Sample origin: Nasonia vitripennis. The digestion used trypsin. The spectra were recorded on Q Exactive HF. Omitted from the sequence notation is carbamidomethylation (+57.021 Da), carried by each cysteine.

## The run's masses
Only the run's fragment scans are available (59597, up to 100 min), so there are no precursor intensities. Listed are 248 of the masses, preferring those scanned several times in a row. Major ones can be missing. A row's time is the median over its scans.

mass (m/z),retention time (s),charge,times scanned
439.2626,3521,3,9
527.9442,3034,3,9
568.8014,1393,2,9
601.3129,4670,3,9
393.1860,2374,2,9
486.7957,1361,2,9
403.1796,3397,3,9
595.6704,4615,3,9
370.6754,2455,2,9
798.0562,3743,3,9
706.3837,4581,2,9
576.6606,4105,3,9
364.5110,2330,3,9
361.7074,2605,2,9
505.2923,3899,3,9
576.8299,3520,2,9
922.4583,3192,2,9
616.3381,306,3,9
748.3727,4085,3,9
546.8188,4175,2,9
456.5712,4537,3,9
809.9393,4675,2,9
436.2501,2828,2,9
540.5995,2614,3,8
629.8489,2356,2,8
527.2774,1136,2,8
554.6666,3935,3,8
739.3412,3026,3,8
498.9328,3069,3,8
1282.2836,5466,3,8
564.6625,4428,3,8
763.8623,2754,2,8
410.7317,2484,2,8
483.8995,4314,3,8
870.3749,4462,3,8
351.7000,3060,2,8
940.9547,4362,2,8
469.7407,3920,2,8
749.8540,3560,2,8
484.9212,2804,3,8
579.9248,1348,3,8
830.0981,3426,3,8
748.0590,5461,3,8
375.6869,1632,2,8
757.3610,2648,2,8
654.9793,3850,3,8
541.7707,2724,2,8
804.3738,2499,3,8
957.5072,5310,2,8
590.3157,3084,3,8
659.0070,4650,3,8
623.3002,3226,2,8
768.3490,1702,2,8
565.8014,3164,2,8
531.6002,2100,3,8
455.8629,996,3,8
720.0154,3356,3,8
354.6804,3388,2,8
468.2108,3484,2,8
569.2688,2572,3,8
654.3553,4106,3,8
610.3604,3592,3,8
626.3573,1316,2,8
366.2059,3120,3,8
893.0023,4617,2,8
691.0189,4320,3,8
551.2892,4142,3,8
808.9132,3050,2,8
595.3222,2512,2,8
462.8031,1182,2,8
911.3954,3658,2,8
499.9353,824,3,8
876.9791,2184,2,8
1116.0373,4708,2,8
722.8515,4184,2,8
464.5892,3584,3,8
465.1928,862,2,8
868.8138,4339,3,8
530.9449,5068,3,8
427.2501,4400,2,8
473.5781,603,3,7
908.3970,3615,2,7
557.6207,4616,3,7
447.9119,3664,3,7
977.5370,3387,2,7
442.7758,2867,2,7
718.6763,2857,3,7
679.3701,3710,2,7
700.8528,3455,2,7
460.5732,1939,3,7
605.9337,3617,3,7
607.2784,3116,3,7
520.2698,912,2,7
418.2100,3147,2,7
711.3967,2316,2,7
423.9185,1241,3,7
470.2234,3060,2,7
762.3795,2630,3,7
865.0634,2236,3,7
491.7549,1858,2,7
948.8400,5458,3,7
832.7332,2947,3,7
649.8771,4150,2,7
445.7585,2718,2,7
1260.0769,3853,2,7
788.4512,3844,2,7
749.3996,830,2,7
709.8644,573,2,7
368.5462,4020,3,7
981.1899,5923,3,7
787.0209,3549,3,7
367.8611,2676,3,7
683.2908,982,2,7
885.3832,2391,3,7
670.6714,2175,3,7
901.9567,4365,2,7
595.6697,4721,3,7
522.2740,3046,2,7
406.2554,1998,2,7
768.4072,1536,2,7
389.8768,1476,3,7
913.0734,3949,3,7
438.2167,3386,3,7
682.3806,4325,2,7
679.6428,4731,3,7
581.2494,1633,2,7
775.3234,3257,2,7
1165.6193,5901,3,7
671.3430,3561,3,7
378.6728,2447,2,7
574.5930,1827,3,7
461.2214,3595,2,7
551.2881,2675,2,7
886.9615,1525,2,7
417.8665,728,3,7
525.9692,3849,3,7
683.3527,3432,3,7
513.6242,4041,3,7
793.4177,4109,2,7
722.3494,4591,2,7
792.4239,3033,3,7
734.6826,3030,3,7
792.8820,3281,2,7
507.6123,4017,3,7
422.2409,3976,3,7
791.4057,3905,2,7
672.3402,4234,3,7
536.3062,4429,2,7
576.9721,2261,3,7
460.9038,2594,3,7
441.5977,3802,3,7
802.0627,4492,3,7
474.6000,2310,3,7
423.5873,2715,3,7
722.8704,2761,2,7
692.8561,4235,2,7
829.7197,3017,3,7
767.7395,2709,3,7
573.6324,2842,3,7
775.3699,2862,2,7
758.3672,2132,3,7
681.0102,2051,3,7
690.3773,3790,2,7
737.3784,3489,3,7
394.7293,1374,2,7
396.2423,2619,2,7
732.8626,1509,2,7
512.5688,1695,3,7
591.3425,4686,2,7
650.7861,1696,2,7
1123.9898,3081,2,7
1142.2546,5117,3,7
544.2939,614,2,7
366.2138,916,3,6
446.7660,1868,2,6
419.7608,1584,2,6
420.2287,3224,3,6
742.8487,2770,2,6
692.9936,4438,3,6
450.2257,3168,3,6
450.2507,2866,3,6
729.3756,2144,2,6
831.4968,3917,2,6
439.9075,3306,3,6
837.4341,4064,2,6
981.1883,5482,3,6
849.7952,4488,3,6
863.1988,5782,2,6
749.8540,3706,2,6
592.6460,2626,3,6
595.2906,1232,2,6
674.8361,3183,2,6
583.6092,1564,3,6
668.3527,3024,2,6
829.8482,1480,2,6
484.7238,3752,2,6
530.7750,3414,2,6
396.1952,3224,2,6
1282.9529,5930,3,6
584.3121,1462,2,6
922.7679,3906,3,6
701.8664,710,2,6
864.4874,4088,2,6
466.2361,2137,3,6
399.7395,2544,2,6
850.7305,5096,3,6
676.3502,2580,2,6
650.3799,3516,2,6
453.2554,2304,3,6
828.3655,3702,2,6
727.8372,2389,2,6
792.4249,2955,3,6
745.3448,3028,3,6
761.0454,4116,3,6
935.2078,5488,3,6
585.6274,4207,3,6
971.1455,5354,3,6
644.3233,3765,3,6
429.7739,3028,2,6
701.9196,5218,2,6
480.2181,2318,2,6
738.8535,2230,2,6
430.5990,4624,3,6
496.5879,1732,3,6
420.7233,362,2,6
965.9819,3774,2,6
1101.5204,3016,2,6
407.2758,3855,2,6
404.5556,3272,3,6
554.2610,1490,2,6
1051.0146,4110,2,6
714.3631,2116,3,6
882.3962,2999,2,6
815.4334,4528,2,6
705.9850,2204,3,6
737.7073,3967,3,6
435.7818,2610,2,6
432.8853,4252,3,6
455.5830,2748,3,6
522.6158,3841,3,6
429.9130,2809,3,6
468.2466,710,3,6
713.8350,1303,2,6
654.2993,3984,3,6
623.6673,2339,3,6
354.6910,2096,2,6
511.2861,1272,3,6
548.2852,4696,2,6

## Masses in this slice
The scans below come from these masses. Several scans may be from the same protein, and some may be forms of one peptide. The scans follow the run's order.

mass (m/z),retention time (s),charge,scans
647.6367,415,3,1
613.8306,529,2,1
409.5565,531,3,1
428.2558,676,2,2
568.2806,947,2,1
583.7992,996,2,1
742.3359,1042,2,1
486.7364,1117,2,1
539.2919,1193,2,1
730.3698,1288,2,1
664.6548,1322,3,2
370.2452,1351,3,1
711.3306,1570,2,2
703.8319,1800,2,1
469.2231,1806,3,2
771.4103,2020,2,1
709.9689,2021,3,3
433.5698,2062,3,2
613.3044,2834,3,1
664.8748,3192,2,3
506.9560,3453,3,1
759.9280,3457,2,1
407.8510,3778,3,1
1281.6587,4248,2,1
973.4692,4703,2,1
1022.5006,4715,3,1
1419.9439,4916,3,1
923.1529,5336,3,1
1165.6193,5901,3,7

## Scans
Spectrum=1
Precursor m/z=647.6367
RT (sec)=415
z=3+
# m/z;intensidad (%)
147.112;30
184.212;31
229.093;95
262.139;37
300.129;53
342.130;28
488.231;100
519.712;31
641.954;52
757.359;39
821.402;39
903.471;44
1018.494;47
Suggested sequence: NNAKDENHDSSIKPEDK
Match confidence: 90%
Peaks accounted for: y_1 = 147.11, y_2 = 262.14, y_4 = 488.23, y_8 = 903.47, y_9 = 1018.49, b_2 = 229.09, b_3 = 300.13, b_9^2 = 519.71, precursor-NH3^3 = 641.95, int(PED) = 342.13

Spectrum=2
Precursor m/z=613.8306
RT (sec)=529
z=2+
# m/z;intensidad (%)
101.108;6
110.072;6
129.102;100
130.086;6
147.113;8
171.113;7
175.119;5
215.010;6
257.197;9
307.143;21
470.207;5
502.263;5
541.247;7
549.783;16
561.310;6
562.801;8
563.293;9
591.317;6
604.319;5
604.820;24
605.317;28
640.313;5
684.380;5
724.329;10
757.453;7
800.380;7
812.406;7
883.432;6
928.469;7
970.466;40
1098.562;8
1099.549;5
Suggested sequence: KKSATAVAYCK
Match confidence: 99%
Peaks accounted for: y_1 = 147.11, y_2 = 307.14, y_3 = 470.21, y_4 = 541.25, y_5 = 640.31, y_7 = 812.41, y_8 = 883.43, y_9 = 970.47, y_10 = 1098.56, y_10^2 = 549.78, b_2 = 257.20, b_8 = 757.45, y_1-H2O = 129.10, y_1-NH3 = 130.09, a_1 = 101.11, precursor-H2O^2 = 604.82, precursor-NH3^2 = 605.32, int(AV) = 171.11

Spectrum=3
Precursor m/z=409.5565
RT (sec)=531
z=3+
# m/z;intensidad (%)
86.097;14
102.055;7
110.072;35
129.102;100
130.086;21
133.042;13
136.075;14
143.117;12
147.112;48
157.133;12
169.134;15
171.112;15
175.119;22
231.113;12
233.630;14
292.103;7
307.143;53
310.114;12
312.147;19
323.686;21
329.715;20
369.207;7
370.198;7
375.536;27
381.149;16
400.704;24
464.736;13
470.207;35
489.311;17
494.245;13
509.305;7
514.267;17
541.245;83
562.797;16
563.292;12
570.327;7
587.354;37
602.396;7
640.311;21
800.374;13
Same neutral mass as scan 2, at another charge and at about the same time. Recurring here: scan 2's y_1, y_2, y_3, y_4 and y_5.
Suggested sequence: KKSATAVAYCK
Match confidence: 99%
Peaks accounted for: y_1 = 147.11, y_2 = 307.14, y_3 = 470.21, y_4 = 541.25, y_5 = 640.31, b_2^2 = 129.10, b_6 = 587.35, y_1-NH3 = 130.09, y_5-NH3^2 = 312.15, b_6-NH3 = 570.33, int(AV-CO) = 143.12, int(AV) = 171.11, immonium C(cam) = 133.04, immonium Y = 136.08

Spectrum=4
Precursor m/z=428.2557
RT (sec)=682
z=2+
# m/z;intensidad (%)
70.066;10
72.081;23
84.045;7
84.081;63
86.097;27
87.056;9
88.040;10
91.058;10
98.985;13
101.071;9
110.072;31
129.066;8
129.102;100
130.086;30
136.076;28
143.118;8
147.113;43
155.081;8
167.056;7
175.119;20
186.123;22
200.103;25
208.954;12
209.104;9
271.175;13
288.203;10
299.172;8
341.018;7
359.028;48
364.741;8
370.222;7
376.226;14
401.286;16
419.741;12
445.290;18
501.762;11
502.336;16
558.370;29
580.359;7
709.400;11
Suggested sequence: NVRPLEK
Match confidence: 90%
Peaks accounted for: y_1 = 147.11, b_3 = 370.22, b_5 = 580.36, b_6 = 709.40, y_1-H2O = 129.10, y_1-NH3 = 130.09, a_1 = 87.06, a_2 = 186.12, precursor-NH3^2 = 419.74, immonium P = 70.07, immonium V = 72.08, immonium E-H2O = 84.05, immonium K-NH3 = 84.08, immonium L/I = 86.10

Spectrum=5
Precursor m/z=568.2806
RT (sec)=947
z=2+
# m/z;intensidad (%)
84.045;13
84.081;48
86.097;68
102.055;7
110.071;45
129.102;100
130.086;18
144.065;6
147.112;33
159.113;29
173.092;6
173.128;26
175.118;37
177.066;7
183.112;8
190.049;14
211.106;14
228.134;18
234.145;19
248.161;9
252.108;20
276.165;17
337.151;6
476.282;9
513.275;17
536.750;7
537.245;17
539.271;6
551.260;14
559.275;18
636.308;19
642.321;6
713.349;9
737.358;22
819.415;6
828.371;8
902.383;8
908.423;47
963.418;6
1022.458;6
Suggested sequence: LNGNTCTVTR
Match confidence: 99%
Peaks accounted for: y_1 = 175.12, y_2 = 276.17, y_4 = 476.28, y_5 = 636.31, y_6 = 737.36, y_8 = 908.42, y_9 = 1022.46, b_2 = 228.13, b_2-NH3 = 211.11, precursor-H2O^2 = 559.28, immonium L/I = 86.10

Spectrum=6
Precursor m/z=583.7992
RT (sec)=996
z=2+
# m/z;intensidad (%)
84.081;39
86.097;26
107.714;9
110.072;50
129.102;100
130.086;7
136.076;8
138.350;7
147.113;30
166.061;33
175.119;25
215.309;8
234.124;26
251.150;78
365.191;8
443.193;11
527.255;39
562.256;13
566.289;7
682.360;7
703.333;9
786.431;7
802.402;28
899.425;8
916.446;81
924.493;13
Suggested sequence: LHNVDENVAR
Match confidence: 99%
Peaks accounted for: y_1 = 175.12, y_6 = 703.33, y_7 = 802.40, y_8 = 916.45, y_9^2 = 527.26, b_2 = 251.15, b_3 = 365.19, y_8-NH3 = 899.43, b_5-NH3 = 562.26, immonium L/I = 86.10, immonium H = 110.07

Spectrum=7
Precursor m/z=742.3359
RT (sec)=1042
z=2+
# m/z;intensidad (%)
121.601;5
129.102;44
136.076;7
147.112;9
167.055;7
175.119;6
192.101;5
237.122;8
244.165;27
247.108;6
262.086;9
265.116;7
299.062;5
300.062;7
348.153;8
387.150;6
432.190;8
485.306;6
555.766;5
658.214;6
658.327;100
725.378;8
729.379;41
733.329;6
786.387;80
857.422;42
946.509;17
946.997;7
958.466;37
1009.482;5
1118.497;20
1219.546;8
Suggested sequence: YTTCTAGAPSGQNR
Match confidence: 99%
Peaks accounted for: y_1 = 175.12, y_6 = 658.33, y_8 = 786.39, y_9 = 857.42, y_10 = 958.47, y_11 = 1118.50, y_12 = 1219.55, b_2 = 265.12, b_2-H2O = 247.11, b_3-H2O = 348.15, a_2 = 237.12, precursor-H2O^2 = 733.33, int(TC) = 262.09, immonium Y = 136.08

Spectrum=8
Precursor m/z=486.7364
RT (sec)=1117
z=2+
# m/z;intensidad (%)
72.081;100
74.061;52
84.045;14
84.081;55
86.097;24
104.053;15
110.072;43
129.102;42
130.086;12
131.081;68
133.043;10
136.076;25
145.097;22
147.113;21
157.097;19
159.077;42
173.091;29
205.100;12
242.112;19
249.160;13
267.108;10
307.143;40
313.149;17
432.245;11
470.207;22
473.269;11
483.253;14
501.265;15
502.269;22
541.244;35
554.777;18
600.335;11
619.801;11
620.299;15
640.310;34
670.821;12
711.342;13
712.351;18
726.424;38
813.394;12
Suggested sequence: SATAVAYCK with an M+2 precursor
Match confidence: 90%
Peaks accounted for: y_1 = 147.11, y_2 = 307.14, y_3 = 470.21, y_4 = 541.24, y_5 = 640.31, y_6 = 711.34, b_2 = 159.08, b_6 = 501.27, y_1-H2O = 129.10, y_1-NH3 = 130.09, b_3-H2O = 242.11, b_4-H2O = 313.15, b_6-H2O = 483.25, a_2 = 131.08, a_6 = 473.27, int(AT-CO) = 145.10, int(AT) = 173.09, immonium V = 72.08, immonium T = 74.06, immonium K-NH3 = 84.08, immonium C(cam) = 133.04, immonium Y = 136.08, b_6+i = 502.27, y_6+i = 712.35

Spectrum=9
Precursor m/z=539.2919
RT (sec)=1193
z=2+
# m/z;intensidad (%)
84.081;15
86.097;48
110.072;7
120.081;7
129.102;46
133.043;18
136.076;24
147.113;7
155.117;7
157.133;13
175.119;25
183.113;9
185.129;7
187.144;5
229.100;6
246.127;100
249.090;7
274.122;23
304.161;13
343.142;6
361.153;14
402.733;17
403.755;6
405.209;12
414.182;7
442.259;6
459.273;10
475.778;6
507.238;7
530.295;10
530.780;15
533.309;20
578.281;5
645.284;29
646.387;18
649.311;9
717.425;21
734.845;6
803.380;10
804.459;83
Suggested sequence: CLSALKTER
Match confidence: 99%
Peaks accounted for: y_1 = 175.12, y_2 = 304.16, y_3 = 405.21, y_4 = 533.31, y_5 = 646.39, y_6 = 717.43, y_7 = 804.46, y_7^2 = 402.73, y_8^2 = 459.27, b_2 = 274.12, b_3 = 361.15, b_3-H2O = 343.14, b_4-H2O = 414.18, a_1 = 133.04, a_2 = 246.13, precursor-NH3^2 = 530.78, int(AL-CO) = 157.13, int(AL) = 185.13, immonium K-NH3 = 84.08, immonium L/I = 86.10

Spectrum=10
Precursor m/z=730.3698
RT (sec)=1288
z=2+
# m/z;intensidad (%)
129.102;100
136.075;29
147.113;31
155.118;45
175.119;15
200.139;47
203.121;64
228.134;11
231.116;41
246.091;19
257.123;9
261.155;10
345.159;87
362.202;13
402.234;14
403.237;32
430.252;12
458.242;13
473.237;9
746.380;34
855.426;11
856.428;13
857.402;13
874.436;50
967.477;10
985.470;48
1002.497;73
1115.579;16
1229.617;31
Suggested sequence: VMNIQQQQQTNK
Match confidence: 99%
Peaks accounted for: y_1 = 147.11, y_2 = 261.16, y_3 = 362.20, y_6 = 746.38, y_7 = 874.44, y_8 = 1002.50, y_9 = 1115.58, y_10 = 1229.62, b_2 = 231.12, b_3 = 345.16, b_4 = 458.24, y_1-H2O = 129.10, y_4-NH3 = 473.24, y_7-H2O = 856.43, y_7-NH3 = 857.40, y_8-NH3 = 985.47, a_2 = 203.12, int(NI-CO) = 200.14, int(NI) = 228.13, int(MN) = 246.09, int(QQ) = 257.12

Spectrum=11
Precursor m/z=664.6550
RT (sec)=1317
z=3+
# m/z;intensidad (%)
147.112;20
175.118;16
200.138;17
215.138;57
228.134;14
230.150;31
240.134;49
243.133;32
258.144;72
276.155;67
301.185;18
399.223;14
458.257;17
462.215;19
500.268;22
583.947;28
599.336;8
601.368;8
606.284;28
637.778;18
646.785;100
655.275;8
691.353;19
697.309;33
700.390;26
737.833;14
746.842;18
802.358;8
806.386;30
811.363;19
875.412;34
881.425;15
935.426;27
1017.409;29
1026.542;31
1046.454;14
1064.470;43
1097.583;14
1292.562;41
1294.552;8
Suggested sequence: IDSMRMDSTTGPTPVAGGPV with an M+3 precursor
Match confidence: 45%
Peaks accounted for: y_2 = 215.14, b_12 = 1292.56, b_12^2 = 646.79, b_13^2 = 697.31, b_12-H2O^2 = 637.78, int(VAG) = 228.13

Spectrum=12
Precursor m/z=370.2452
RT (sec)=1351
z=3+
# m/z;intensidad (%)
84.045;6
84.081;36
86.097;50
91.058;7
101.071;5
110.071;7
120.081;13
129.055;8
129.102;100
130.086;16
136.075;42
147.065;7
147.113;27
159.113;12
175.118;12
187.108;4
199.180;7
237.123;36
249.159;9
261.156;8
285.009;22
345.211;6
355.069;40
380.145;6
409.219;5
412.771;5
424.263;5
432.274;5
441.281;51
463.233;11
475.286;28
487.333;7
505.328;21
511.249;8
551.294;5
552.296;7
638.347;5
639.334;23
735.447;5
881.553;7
Suggested sequence: VKGPIRIPTK
Match confidence: 99%
Peaks accounted for: y_1 = 147.11, y_3 = 345.21, y_7^2 = 412.77, y_8 = 881.55, y_8^2 = 441.28, y_9^2 = 505.33, y_1-H2O = 129.10, y_1-NH3 = 130.09, y_8-H2O^2 = 432.27, int(GPIR) = 424.26, immonium K-NH3 = 84.08, immonium L/I = 86.10

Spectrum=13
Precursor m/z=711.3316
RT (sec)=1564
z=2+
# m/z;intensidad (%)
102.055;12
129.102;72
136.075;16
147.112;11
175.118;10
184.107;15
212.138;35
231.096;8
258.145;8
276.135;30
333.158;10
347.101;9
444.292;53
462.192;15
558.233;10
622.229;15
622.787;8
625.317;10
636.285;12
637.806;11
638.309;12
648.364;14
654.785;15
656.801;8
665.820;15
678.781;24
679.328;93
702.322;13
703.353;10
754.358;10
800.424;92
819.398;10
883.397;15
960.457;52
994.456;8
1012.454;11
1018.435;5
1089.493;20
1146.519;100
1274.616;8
Suggested sequence: M[Oxidation]KGECPGSDGVRL
Match confidence: 99%
Peaks accounted for: y_4 = 444.29, y_8 = 800.42, y_9 = 960.46, y_10 = 1089.49, y_11 = 1146.52, y_12 = 1274.62, y_12^2 = 637.81, b_2 = 276.14, b_3 = 333.16, b_5 = 622.23, b_2-CH4SO = 212.14, b_5-CH4SO = 558.23, precursor-CH4SO^2 = 679.33, precursor-H2O^2 = 702.32, int(GEC) = 347.10, immonium E = 102.06, y_12^2+i = 638.31
Another precursor seems to contribute: SKDSPSTEGETEEEYSVEK [z=3] - y_1 = 147.11, y_5 = 625.32, y_6 = 754.36, y_7 = 883.40, b_10 = 1018.44

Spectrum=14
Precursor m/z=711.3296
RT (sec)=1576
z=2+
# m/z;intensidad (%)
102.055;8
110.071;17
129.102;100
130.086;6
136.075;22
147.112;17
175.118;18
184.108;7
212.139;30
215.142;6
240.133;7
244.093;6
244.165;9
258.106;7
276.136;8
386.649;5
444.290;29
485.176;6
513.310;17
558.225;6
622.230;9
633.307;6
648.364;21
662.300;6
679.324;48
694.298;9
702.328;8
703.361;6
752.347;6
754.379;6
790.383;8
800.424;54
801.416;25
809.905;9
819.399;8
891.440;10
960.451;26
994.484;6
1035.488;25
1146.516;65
Same precursor as scan 13 and at about the same time. Shared peaks include that scan's b_2, b_5, y_4, y_8, y_9 and y_11.
Suggested sequence: M[Oxidation]KGECPGSDGVRL
Match confidence: 90%
Peaks accounted for: y_4 = 444.29, y_7 = 703.36, y_8 = 800.42, y_9 = 960.45, y_11 = 1146.52, b_2 = 276.14, b_5 = 622.23, b_2-CH4SO = 212.14, precursor-CH4SO^2 = 679.32, precursor-H2O^2 = 702.33, immonium E = 102.06

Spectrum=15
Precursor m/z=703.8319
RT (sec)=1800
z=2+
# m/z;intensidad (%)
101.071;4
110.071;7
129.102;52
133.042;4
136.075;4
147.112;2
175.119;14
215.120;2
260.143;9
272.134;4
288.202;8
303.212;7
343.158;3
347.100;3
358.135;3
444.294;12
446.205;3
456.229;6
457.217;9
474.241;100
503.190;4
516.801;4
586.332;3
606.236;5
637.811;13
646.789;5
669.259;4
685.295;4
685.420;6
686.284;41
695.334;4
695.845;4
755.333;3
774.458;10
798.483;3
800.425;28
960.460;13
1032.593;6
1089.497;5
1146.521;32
Suggested sequence: MKGECPGSDGVRL with an M+1 precursor
Match confidence: 99%
Peaks accounted for: y_2 = 288.20, y_4 = 444.29, y_8 = 800.43, y_9 = 960.46, y_10 = 1089.50, y_11 = 1146.52, y_12^2 = 637.81, b_2 = 260.14, b_4 = 446.21, b_5 = 606.24, int(GEC) = 347.10, immonium C(cam) = 133.04

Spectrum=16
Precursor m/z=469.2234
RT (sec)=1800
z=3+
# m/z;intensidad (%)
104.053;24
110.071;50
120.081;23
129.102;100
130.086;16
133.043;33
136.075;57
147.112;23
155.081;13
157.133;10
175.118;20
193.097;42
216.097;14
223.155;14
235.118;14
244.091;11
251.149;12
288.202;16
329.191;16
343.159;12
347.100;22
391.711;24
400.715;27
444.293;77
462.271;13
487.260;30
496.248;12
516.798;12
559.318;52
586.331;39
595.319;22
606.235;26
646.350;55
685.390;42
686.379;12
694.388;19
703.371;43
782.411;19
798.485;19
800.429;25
Relative to scan 14, the neutral mass is about 16.00 Da lighter. Recurring here: that scan's y_4, y_7 and y_8. Shifted by that mass: that scan's b_5 to 606.24.
Suggested sequence: MKGECPGSDGVRL
Match confidence: 99%
Peaks accounted for: y_2 = 288.20, y_4 = 444.29, y_5 = 559.32, y_6 = 646.35, y_7 = 703.37, y_8 = 800.43, y_8^2 = 400.72, b_5 = 606.24, y_8-H2O = 782.41, y_8-H2O^2 = 391.71, int(GEC) = 347.10, immonium M = 104.05, immonium C(cam) = 133.04
Another precursor seems to contribute: NTCPHIVVGTPGR [z=3] - y_1 = 175.12, b_2 = 216.10, y_3 = 329.19, y_5 = 487.26, y_6 = 586.33, y_8 = 798.49

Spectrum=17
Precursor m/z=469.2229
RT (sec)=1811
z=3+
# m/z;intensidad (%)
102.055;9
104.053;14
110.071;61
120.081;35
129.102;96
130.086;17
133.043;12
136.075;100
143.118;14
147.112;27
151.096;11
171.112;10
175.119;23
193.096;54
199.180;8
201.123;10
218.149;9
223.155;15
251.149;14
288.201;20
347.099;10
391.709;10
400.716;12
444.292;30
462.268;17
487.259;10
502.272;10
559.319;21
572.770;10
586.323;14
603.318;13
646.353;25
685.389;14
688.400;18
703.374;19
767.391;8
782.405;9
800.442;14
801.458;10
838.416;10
Same precursor as scan 16 and at about the same time. Shared peaks include that scan's y_2, y_4, y_5, y_6, y_7 and y_8^2.
Suggested sequence: MKGECPGSDGVRL
Match confidence: 99%
Peaks accounted for: y_2 = 288.20, y_4 = 444.29, y_5 = 559.32, y_6 = 646.35, y_7 = 703.37, y_8^2 = 400.72, y_8-H2O^2 = 391.71, int(GEC) = 347.10, immonium E = 102.06, immonium M = 104.05, immonium C(cam) = 133.04

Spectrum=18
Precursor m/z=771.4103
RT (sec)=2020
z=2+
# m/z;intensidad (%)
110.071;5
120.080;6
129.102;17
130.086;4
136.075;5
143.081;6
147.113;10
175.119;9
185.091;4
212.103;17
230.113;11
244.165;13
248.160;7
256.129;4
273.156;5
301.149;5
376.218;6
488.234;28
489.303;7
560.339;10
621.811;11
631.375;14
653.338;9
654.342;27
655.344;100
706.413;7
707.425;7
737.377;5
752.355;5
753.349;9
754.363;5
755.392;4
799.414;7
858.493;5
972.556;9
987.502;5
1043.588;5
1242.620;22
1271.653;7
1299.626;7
Suggested sequence: AAAGGGNANNIAALQTK
Match confidence: 90%
Peaks accounted for: y_1 = 147.11, y_2 = 248.16, y_3 = 376.22, y_4 = 489.30, y_5 = 560.34, y_6 = 631.38, y_10 = 1043.59, b_2 = 143.08, y_1-H2O = 129.10, y_1-NH3 = 130.09
Another precursor seems to contribute: ASAAPSATSPTIPEDK [z=2] - b_3 = 230.11, b_4 = 301.15, y_4 = 488.23, y_7 = 799.41, y_9 = 987.50, y_12 = 1242.62

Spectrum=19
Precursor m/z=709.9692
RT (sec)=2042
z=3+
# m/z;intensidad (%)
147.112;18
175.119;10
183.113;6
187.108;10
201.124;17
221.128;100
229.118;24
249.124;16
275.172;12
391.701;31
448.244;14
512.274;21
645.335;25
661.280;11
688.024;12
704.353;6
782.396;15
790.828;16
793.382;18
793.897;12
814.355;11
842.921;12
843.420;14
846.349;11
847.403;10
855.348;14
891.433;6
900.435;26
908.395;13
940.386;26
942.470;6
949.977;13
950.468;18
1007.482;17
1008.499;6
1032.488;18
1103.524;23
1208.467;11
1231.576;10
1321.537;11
Suggested sequence: TFGNQCVLDTHNCEM[Oxidation]GTK
Match confidence: 90%
Peaks accounted for: y_1 = 147.11, y_10 = 1208.47, y_11 = 1321.54, y_11^2 = 661.28, y_13^2 = 790.83, y_16^2 = 940.39, b_2 = 249.12, y_14-NH3^2 = 846.35, y_16-CH4SO^2 = 908.40, a_2 = 221.13

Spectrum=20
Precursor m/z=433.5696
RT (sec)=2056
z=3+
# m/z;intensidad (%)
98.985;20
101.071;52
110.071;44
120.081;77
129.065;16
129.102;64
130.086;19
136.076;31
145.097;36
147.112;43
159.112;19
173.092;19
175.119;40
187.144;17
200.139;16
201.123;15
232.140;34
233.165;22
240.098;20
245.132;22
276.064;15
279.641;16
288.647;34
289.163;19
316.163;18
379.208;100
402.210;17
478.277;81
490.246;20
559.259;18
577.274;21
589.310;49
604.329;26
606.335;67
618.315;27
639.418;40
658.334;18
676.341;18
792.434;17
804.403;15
Suggested sequence: QQIHSVQVFGR
Match confidence: 99%
Peaks accounted for: y_1 = 175.12, y_2 = 232.14, y_3 = 379.21, y_4 = 478.28, y_5 = 606.34, y_7 = 792.43, y_5-NH3 = 589.31, b_2-NH3 = 240.10, b_4-H2O^2 = 245.13, b_5-NH3 = 577.27, b_5-H2O^2 = 288.65, b_6-NH3 = 676.34, b_7-NH3 = 804.40, b_7-H2O^2 = 402.21, a_1 = 101.07, immonium H = 110.07, immonium F = 120.08

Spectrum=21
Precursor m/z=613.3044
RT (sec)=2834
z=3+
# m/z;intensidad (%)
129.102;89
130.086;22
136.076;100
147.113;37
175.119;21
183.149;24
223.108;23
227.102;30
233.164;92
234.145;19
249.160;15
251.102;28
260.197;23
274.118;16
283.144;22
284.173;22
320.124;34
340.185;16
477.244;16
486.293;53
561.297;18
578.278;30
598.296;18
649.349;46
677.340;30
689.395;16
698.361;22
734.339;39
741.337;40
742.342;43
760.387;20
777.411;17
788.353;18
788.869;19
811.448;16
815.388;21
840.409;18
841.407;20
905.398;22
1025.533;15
Suggested sequence: FIDYGNTDVIHNNVSK with an M+2 precursor
Match confidence: 80%
Other contenders: FIDYGN[Deamidated]TDVIHNNVSK with an M+1 precursor, 10%
Peaks accounted for under the best match: y_1 = 147.11, y_2 = 234.15, y_5 = 561.30, y_6 = 698.36, y_7 = 811.45, y_9 = 1025.53, y_1-H2O = 129.10, y_1-NH3 = 130.09, a_2 = 233.16, immonium Y = 136.08

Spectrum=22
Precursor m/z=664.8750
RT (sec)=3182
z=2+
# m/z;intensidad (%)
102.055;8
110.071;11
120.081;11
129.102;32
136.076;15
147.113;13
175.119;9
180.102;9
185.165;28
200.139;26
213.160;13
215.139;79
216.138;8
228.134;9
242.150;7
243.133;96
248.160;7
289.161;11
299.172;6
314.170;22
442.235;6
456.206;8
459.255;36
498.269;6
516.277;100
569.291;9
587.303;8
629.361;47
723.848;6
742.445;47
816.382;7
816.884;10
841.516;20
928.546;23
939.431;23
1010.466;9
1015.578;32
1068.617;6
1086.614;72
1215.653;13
Suggested sequence: IEASSVLLGPNTK
Match confidence: 99%
Peaks accounted for: y_1 = 147.11, y_2 = 248.16, y_4 = 459.26, y_5 = 516.28, y_6 = 629.36, y_7 = 742.45, y_8 = 841.52, y_9 = 928.55, y_10 = 1015.58, y_11 = 1086.61, y_12 = 1215.65, b_2 = 243.13, b_3 = 314.17, b_6 = 587.30, y_1-H2O = 129.10, y_5-H2O = 498.27, b_6-H2O = 569.29, a_2 = 215.14, int(VL-CO) = 185.17, int(VL) = 213.16, immonium E = 102.06

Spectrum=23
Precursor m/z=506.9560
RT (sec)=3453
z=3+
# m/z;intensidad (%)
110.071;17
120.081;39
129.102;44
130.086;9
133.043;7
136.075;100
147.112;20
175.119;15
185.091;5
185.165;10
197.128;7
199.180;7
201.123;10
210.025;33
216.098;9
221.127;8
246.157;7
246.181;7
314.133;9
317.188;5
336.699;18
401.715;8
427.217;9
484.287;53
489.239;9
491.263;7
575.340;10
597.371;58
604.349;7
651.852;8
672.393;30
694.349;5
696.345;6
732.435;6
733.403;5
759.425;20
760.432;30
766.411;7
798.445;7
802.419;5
Suggested sequence: RVIDLYSPSEIVK
Match confidence: 99%
Peaks accounted for: y_1 = 147.11, y_2 = 246.18, y_5 = 575.34, y_6 = 672.39, y_6^2 = 336.70, y_7 = 759.43, b_4 = 484.29, b_5 = 597.37, b_6 = 760.43, y_1-H2O = 129.10, y_1-NH3 = 130.09, b_2-NH3^2 = 120.08, a_6 = 732.44, int(SP) = 185.09, int(PSE) = 314.13, int(PSEI) = 427.22, immonium Y = 136.08

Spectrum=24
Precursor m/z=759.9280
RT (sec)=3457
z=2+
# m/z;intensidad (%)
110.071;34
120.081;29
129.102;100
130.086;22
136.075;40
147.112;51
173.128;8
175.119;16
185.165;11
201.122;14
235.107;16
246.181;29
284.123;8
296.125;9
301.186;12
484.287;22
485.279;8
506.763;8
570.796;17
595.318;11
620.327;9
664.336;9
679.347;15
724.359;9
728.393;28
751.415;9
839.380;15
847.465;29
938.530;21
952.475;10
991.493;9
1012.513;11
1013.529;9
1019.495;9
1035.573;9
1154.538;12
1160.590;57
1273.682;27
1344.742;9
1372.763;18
The same neutral mass as scan 23, in a different charge state and at about the same time. Recurring here: that scan's b_4, y_1 and y_2.
Suggested sequence: RVIDLYSPSEIVK
Match confidence: 90%
Peaks accounted for: y_1 = 147.11, y_2 = 246.18, y_9 = 1035.57, b_4 = 484.29, b_7 = 847.47, b_10 = 1160.59, b_11 = 1273.68, y_1-H2O = 129.10, y_1-NH3 = 130.09, y_12-H2O = 1344.74, b_9-H2O = 1013.53, precursor-NH3^2 = 751.42, immonium Y = 136.08

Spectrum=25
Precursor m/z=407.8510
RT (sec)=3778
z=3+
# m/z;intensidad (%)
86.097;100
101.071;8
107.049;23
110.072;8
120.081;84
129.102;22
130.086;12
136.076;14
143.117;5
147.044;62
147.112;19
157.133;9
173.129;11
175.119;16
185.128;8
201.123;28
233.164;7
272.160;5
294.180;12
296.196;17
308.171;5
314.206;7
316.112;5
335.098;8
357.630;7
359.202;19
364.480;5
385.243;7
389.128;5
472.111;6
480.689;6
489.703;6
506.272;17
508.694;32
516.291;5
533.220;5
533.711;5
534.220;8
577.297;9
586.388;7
Suggested sequence: unassigned

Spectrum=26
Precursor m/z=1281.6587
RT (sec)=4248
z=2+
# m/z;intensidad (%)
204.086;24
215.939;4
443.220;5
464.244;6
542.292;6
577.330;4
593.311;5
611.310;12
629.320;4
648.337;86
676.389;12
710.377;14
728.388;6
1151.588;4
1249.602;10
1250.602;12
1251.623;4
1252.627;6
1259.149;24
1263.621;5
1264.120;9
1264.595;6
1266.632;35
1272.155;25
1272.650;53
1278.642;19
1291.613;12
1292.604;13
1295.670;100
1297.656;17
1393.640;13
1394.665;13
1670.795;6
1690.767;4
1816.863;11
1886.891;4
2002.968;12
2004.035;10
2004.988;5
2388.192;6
Suggested sequence: none found

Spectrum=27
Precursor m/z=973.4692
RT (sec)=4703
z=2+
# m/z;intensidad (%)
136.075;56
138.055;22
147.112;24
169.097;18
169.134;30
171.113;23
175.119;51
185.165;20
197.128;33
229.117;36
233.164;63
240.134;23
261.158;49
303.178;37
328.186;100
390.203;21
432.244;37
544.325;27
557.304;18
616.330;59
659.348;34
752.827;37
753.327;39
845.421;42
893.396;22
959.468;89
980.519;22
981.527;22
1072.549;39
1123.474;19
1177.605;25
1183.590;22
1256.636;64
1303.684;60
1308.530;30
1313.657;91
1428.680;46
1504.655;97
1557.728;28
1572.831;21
Suggested sequence: LDVLPVNADDWSDEASAK with an M+1 precursor
Match confidence: 90%
Peaks accounted for: y_1 = 147.11, y_8 = 893.40, y_12 = 1308.53, y_14 = 1504.66, y_14^2 = 752.83, b_2 = 229.12, b_3 = 328.19, y_14^2+i = 753.33

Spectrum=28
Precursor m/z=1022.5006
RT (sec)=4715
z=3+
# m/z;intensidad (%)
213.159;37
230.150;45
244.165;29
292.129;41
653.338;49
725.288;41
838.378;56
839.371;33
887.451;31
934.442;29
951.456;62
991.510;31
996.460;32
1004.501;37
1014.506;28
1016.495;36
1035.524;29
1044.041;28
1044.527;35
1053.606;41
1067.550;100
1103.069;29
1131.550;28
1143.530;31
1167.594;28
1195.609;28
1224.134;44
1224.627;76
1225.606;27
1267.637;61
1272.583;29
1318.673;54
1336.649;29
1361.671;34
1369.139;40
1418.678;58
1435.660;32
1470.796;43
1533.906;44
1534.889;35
Suggested sequence: no confident match

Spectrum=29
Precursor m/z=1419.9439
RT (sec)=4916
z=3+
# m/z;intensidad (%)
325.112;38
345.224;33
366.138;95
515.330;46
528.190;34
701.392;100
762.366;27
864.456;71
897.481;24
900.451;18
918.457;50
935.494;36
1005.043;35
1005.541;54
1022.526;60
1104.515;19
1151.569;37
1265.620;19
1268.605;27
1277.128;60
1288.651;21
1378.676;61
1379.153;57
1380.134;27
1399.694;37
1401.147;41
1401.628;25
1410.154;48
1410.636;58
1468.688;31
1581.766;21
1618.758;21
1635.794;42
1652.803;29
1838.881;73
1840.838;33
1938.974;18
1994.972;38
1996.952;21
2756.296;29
Suggested sequence: no peptide assigned

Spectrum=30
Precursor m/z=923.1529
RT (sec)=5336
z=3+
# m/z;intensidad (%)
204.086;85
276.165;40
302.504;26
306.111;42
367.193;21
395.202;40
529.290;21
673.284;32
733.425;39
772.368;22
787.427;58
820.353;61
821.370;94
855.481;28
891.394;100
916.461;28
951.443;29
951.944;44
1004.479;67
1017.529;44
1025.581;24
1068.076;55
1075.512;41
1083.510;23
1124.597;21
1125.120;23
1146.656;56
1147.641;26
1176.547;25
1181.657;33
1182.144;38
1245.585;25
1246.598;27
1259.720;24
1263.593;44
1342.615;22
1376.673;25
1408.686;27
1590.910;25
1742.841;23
Suggested sequence: VAVSTAVNLGIPTPALSTALAFYDGYR
Match confidence: 90%
Peaks accounted for: y_3 = 395.20, y_5 = 673.28, y_6 = 820.35, y_7 = 891.39, y_8 = 1004.48, y_9 = 1075.51, y_10 = 1176.55, y_11 = 1263.59, y_12 = 1376.67, y_16 = 1742.84, b_6 = 529.29, b_9 = 855.48, b_11 = 1025.58, y_11-H2O = 1245.59, int(PTPA) = 367.19, y_11-H2O+i = 1246.60

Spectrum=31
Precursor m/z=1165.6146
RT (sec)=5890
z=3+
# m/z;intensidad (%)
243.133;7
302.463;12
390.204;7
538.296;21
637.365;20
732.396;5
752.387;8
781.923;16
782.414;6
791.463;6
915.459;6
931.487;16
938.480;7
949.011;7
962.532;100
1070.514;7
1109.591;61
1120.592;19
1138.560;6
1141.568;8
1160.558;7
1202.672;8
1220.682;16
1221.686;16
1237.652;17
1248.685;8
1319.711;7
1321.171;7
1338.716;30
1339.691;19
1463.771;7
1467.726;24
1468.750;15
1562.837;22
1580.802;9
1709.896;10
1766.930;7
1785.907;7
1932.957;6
Suggested sequence: not identified
A peptide near this m/z would explain some peaks: SIIGLLQSHATVENVFGFLETQFPIDVSYLR [z=3] - y_4 = 538.30, y_5 = 637.37, y_8 = 962.53, y_9 = 1109.59, y_10 = 1237.65

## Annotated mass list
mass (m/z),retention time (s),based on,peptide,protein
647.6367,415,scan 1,NNAKDENHDSSIKPEDK,SAM domain-containing protein (A0A7M7QMZ9)
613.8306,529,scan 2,KKSATAVAYCK,Small ribosomal subunit protein uS9 (A0A7M7GEU6)
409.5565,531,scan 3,KKSATAVAYCK,Small ribosomal subunit protein uS9 (A0A7M7GEU6)
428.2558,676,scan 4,NVRPLEK,Small ribosomal subunit protein uS10 (A0A7M7G722)
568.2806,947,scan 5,LNGNTCTVTR,Tudor domain-containing protein (A0A7M7QCB7)
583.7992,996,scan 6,LHNVDENVAR,Rho guanine nucleotide exchange factor 12 (A0A7M7QIV5)
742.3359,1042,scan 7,YTTCTAGAPSGQNR,SAM domain-containing protein (A0A7M7QMZ9)
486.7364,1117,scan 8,SATAVAYCK with an M+2 precursor,Small ribosomal subunit protein uS9 (A0A7M7GEU6)
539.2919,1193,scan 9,CLSALKTER,"6-phosphogluconate dehydrogenase, decarboxylating (A0A7M7GBH5)"
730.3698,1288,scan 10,VMNIQQQQQTNK,SAM domain-containing protein (A0A7M7QMZ9)
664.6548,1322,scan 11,IDSMRMDSTTGPTPVAGGPV with an M+3 precursor (only a guess),"SAM domain-containing protein (A0A7M7QMZ9), if the peptide is right"
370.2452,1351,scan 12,VKGPIRIPTK,Small ribosomal subunit protein uS10 (A0A7M7G722)
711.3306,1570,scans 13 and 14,M[Oxidation]KGECPGSDGVRL,Kazal-like domain-containing protein (A0A7M7G2M4)
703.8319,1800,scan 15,MKGECPGSDGVRL with an M+1 precursor,Kazal-like domain-containing protein (A0A7M7G2M4)
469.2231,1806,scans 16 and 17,MKGECPGSDGVRL,Kazal-like domain-containing protein (A0A7M7G2M4)
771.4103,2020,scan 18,AAAGGGNANNIAALQTK,Rho guanine nucleotide exchange factor 12 (A0A7M7QIV5)
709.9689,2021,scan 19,TFGNQCVLDTHNCEM[Oxidation]GTK,Kazal-like domain-containing protein (A0A7M7G2M4)
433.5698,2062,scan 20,QQIHSVQVFGR,Small ribosomal subunit protein uS9 (A0A7M7GEU6)
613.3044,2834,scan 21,FIDYGNTDVIHNNVSK with an M+2 precursor (uncertain),Tudor domain-containing protein (A0A7M7QCB7)
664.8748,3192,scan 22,IEASSVLLGPNTK,"6-phosphogluconate dehydrogenase, decarboxylating (A0A7M7GBH5)"
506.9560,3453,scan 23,RVIDLYSPSEIVK,Small ribosomal subunit protein uS10 (A0A7M7G722)
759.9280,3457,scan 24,RVIDLYSPSEIVK,Small ribosomal subunit protein uS10 (A0A7M7G722)
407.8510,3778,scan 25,not assigned,-
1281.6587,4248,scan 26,not assigned,-
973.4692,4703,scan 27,LDVLPVNADDWSDEASAK with an M+1 precursor,Tudor domain-containing protein (A0A7M7QCB7)
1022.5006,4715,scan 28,not assigned,-
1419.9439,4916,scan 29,not assigned,-
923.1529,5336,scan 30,VAVSTAVNLGIPTPALSTALAFYDGYR,"6-phosphogluconate dehydrogenase, decarboxylating (A0A7M7GBH5)"
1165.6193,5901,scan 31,not assigned,-

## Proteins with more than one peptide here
- Scans 1, 7 and 10: 3 peptides of SAM domain-containing protein (A0A7M7QMZ9). These scans cover residues 271-284, 358-369 and 819-835 of its 1118 residues. Scan 11 may belong here too.
- Scans 2, 3, 8 and 20: 3 peptides of Small ribosomal subunit protein uS9 (100680414, A0A7M7GEU6). These scans cover residues 7-28 of its 148 residues.
- Scans 4, 12, 23 and 24: 3 peptides of Small ribosomal subunit protein uS10 (100115087, A0A7M7G722). These scans cover residues 30-36, 52-61 and 89-101 of its 121 residues.
- Scans 5, 21 and 27: 3 peptides of Tudor domain-containing protein (A0A7M7QCB7). These scans cover residues 1617-1626, 1815-1830 and 1850-1867 of its 2431 residues.
- Scans 6 and 18: 2 peptides of Rho guanine nucleotide exchange factor 12 (A0A7M7QIV5). These scans cover residues 191-207 and 509-518 of its 1735 residues.
- Scans 9, 22 and 30: 3 peptides of 6-phosphogluconate dehydrogenase, decarboxylating (100120510, A0A7M7GBH5). These scans cover residues 289-310 and 407-433 of its 482 residues.
- Scans 13, 14, 15, 16, 17 and 19: 2 peptides of Kazal-like domain-containing protein (100119245, A0A7M7G2M4). These scans cover residues 81-98 and 103-115 of its 115 residues.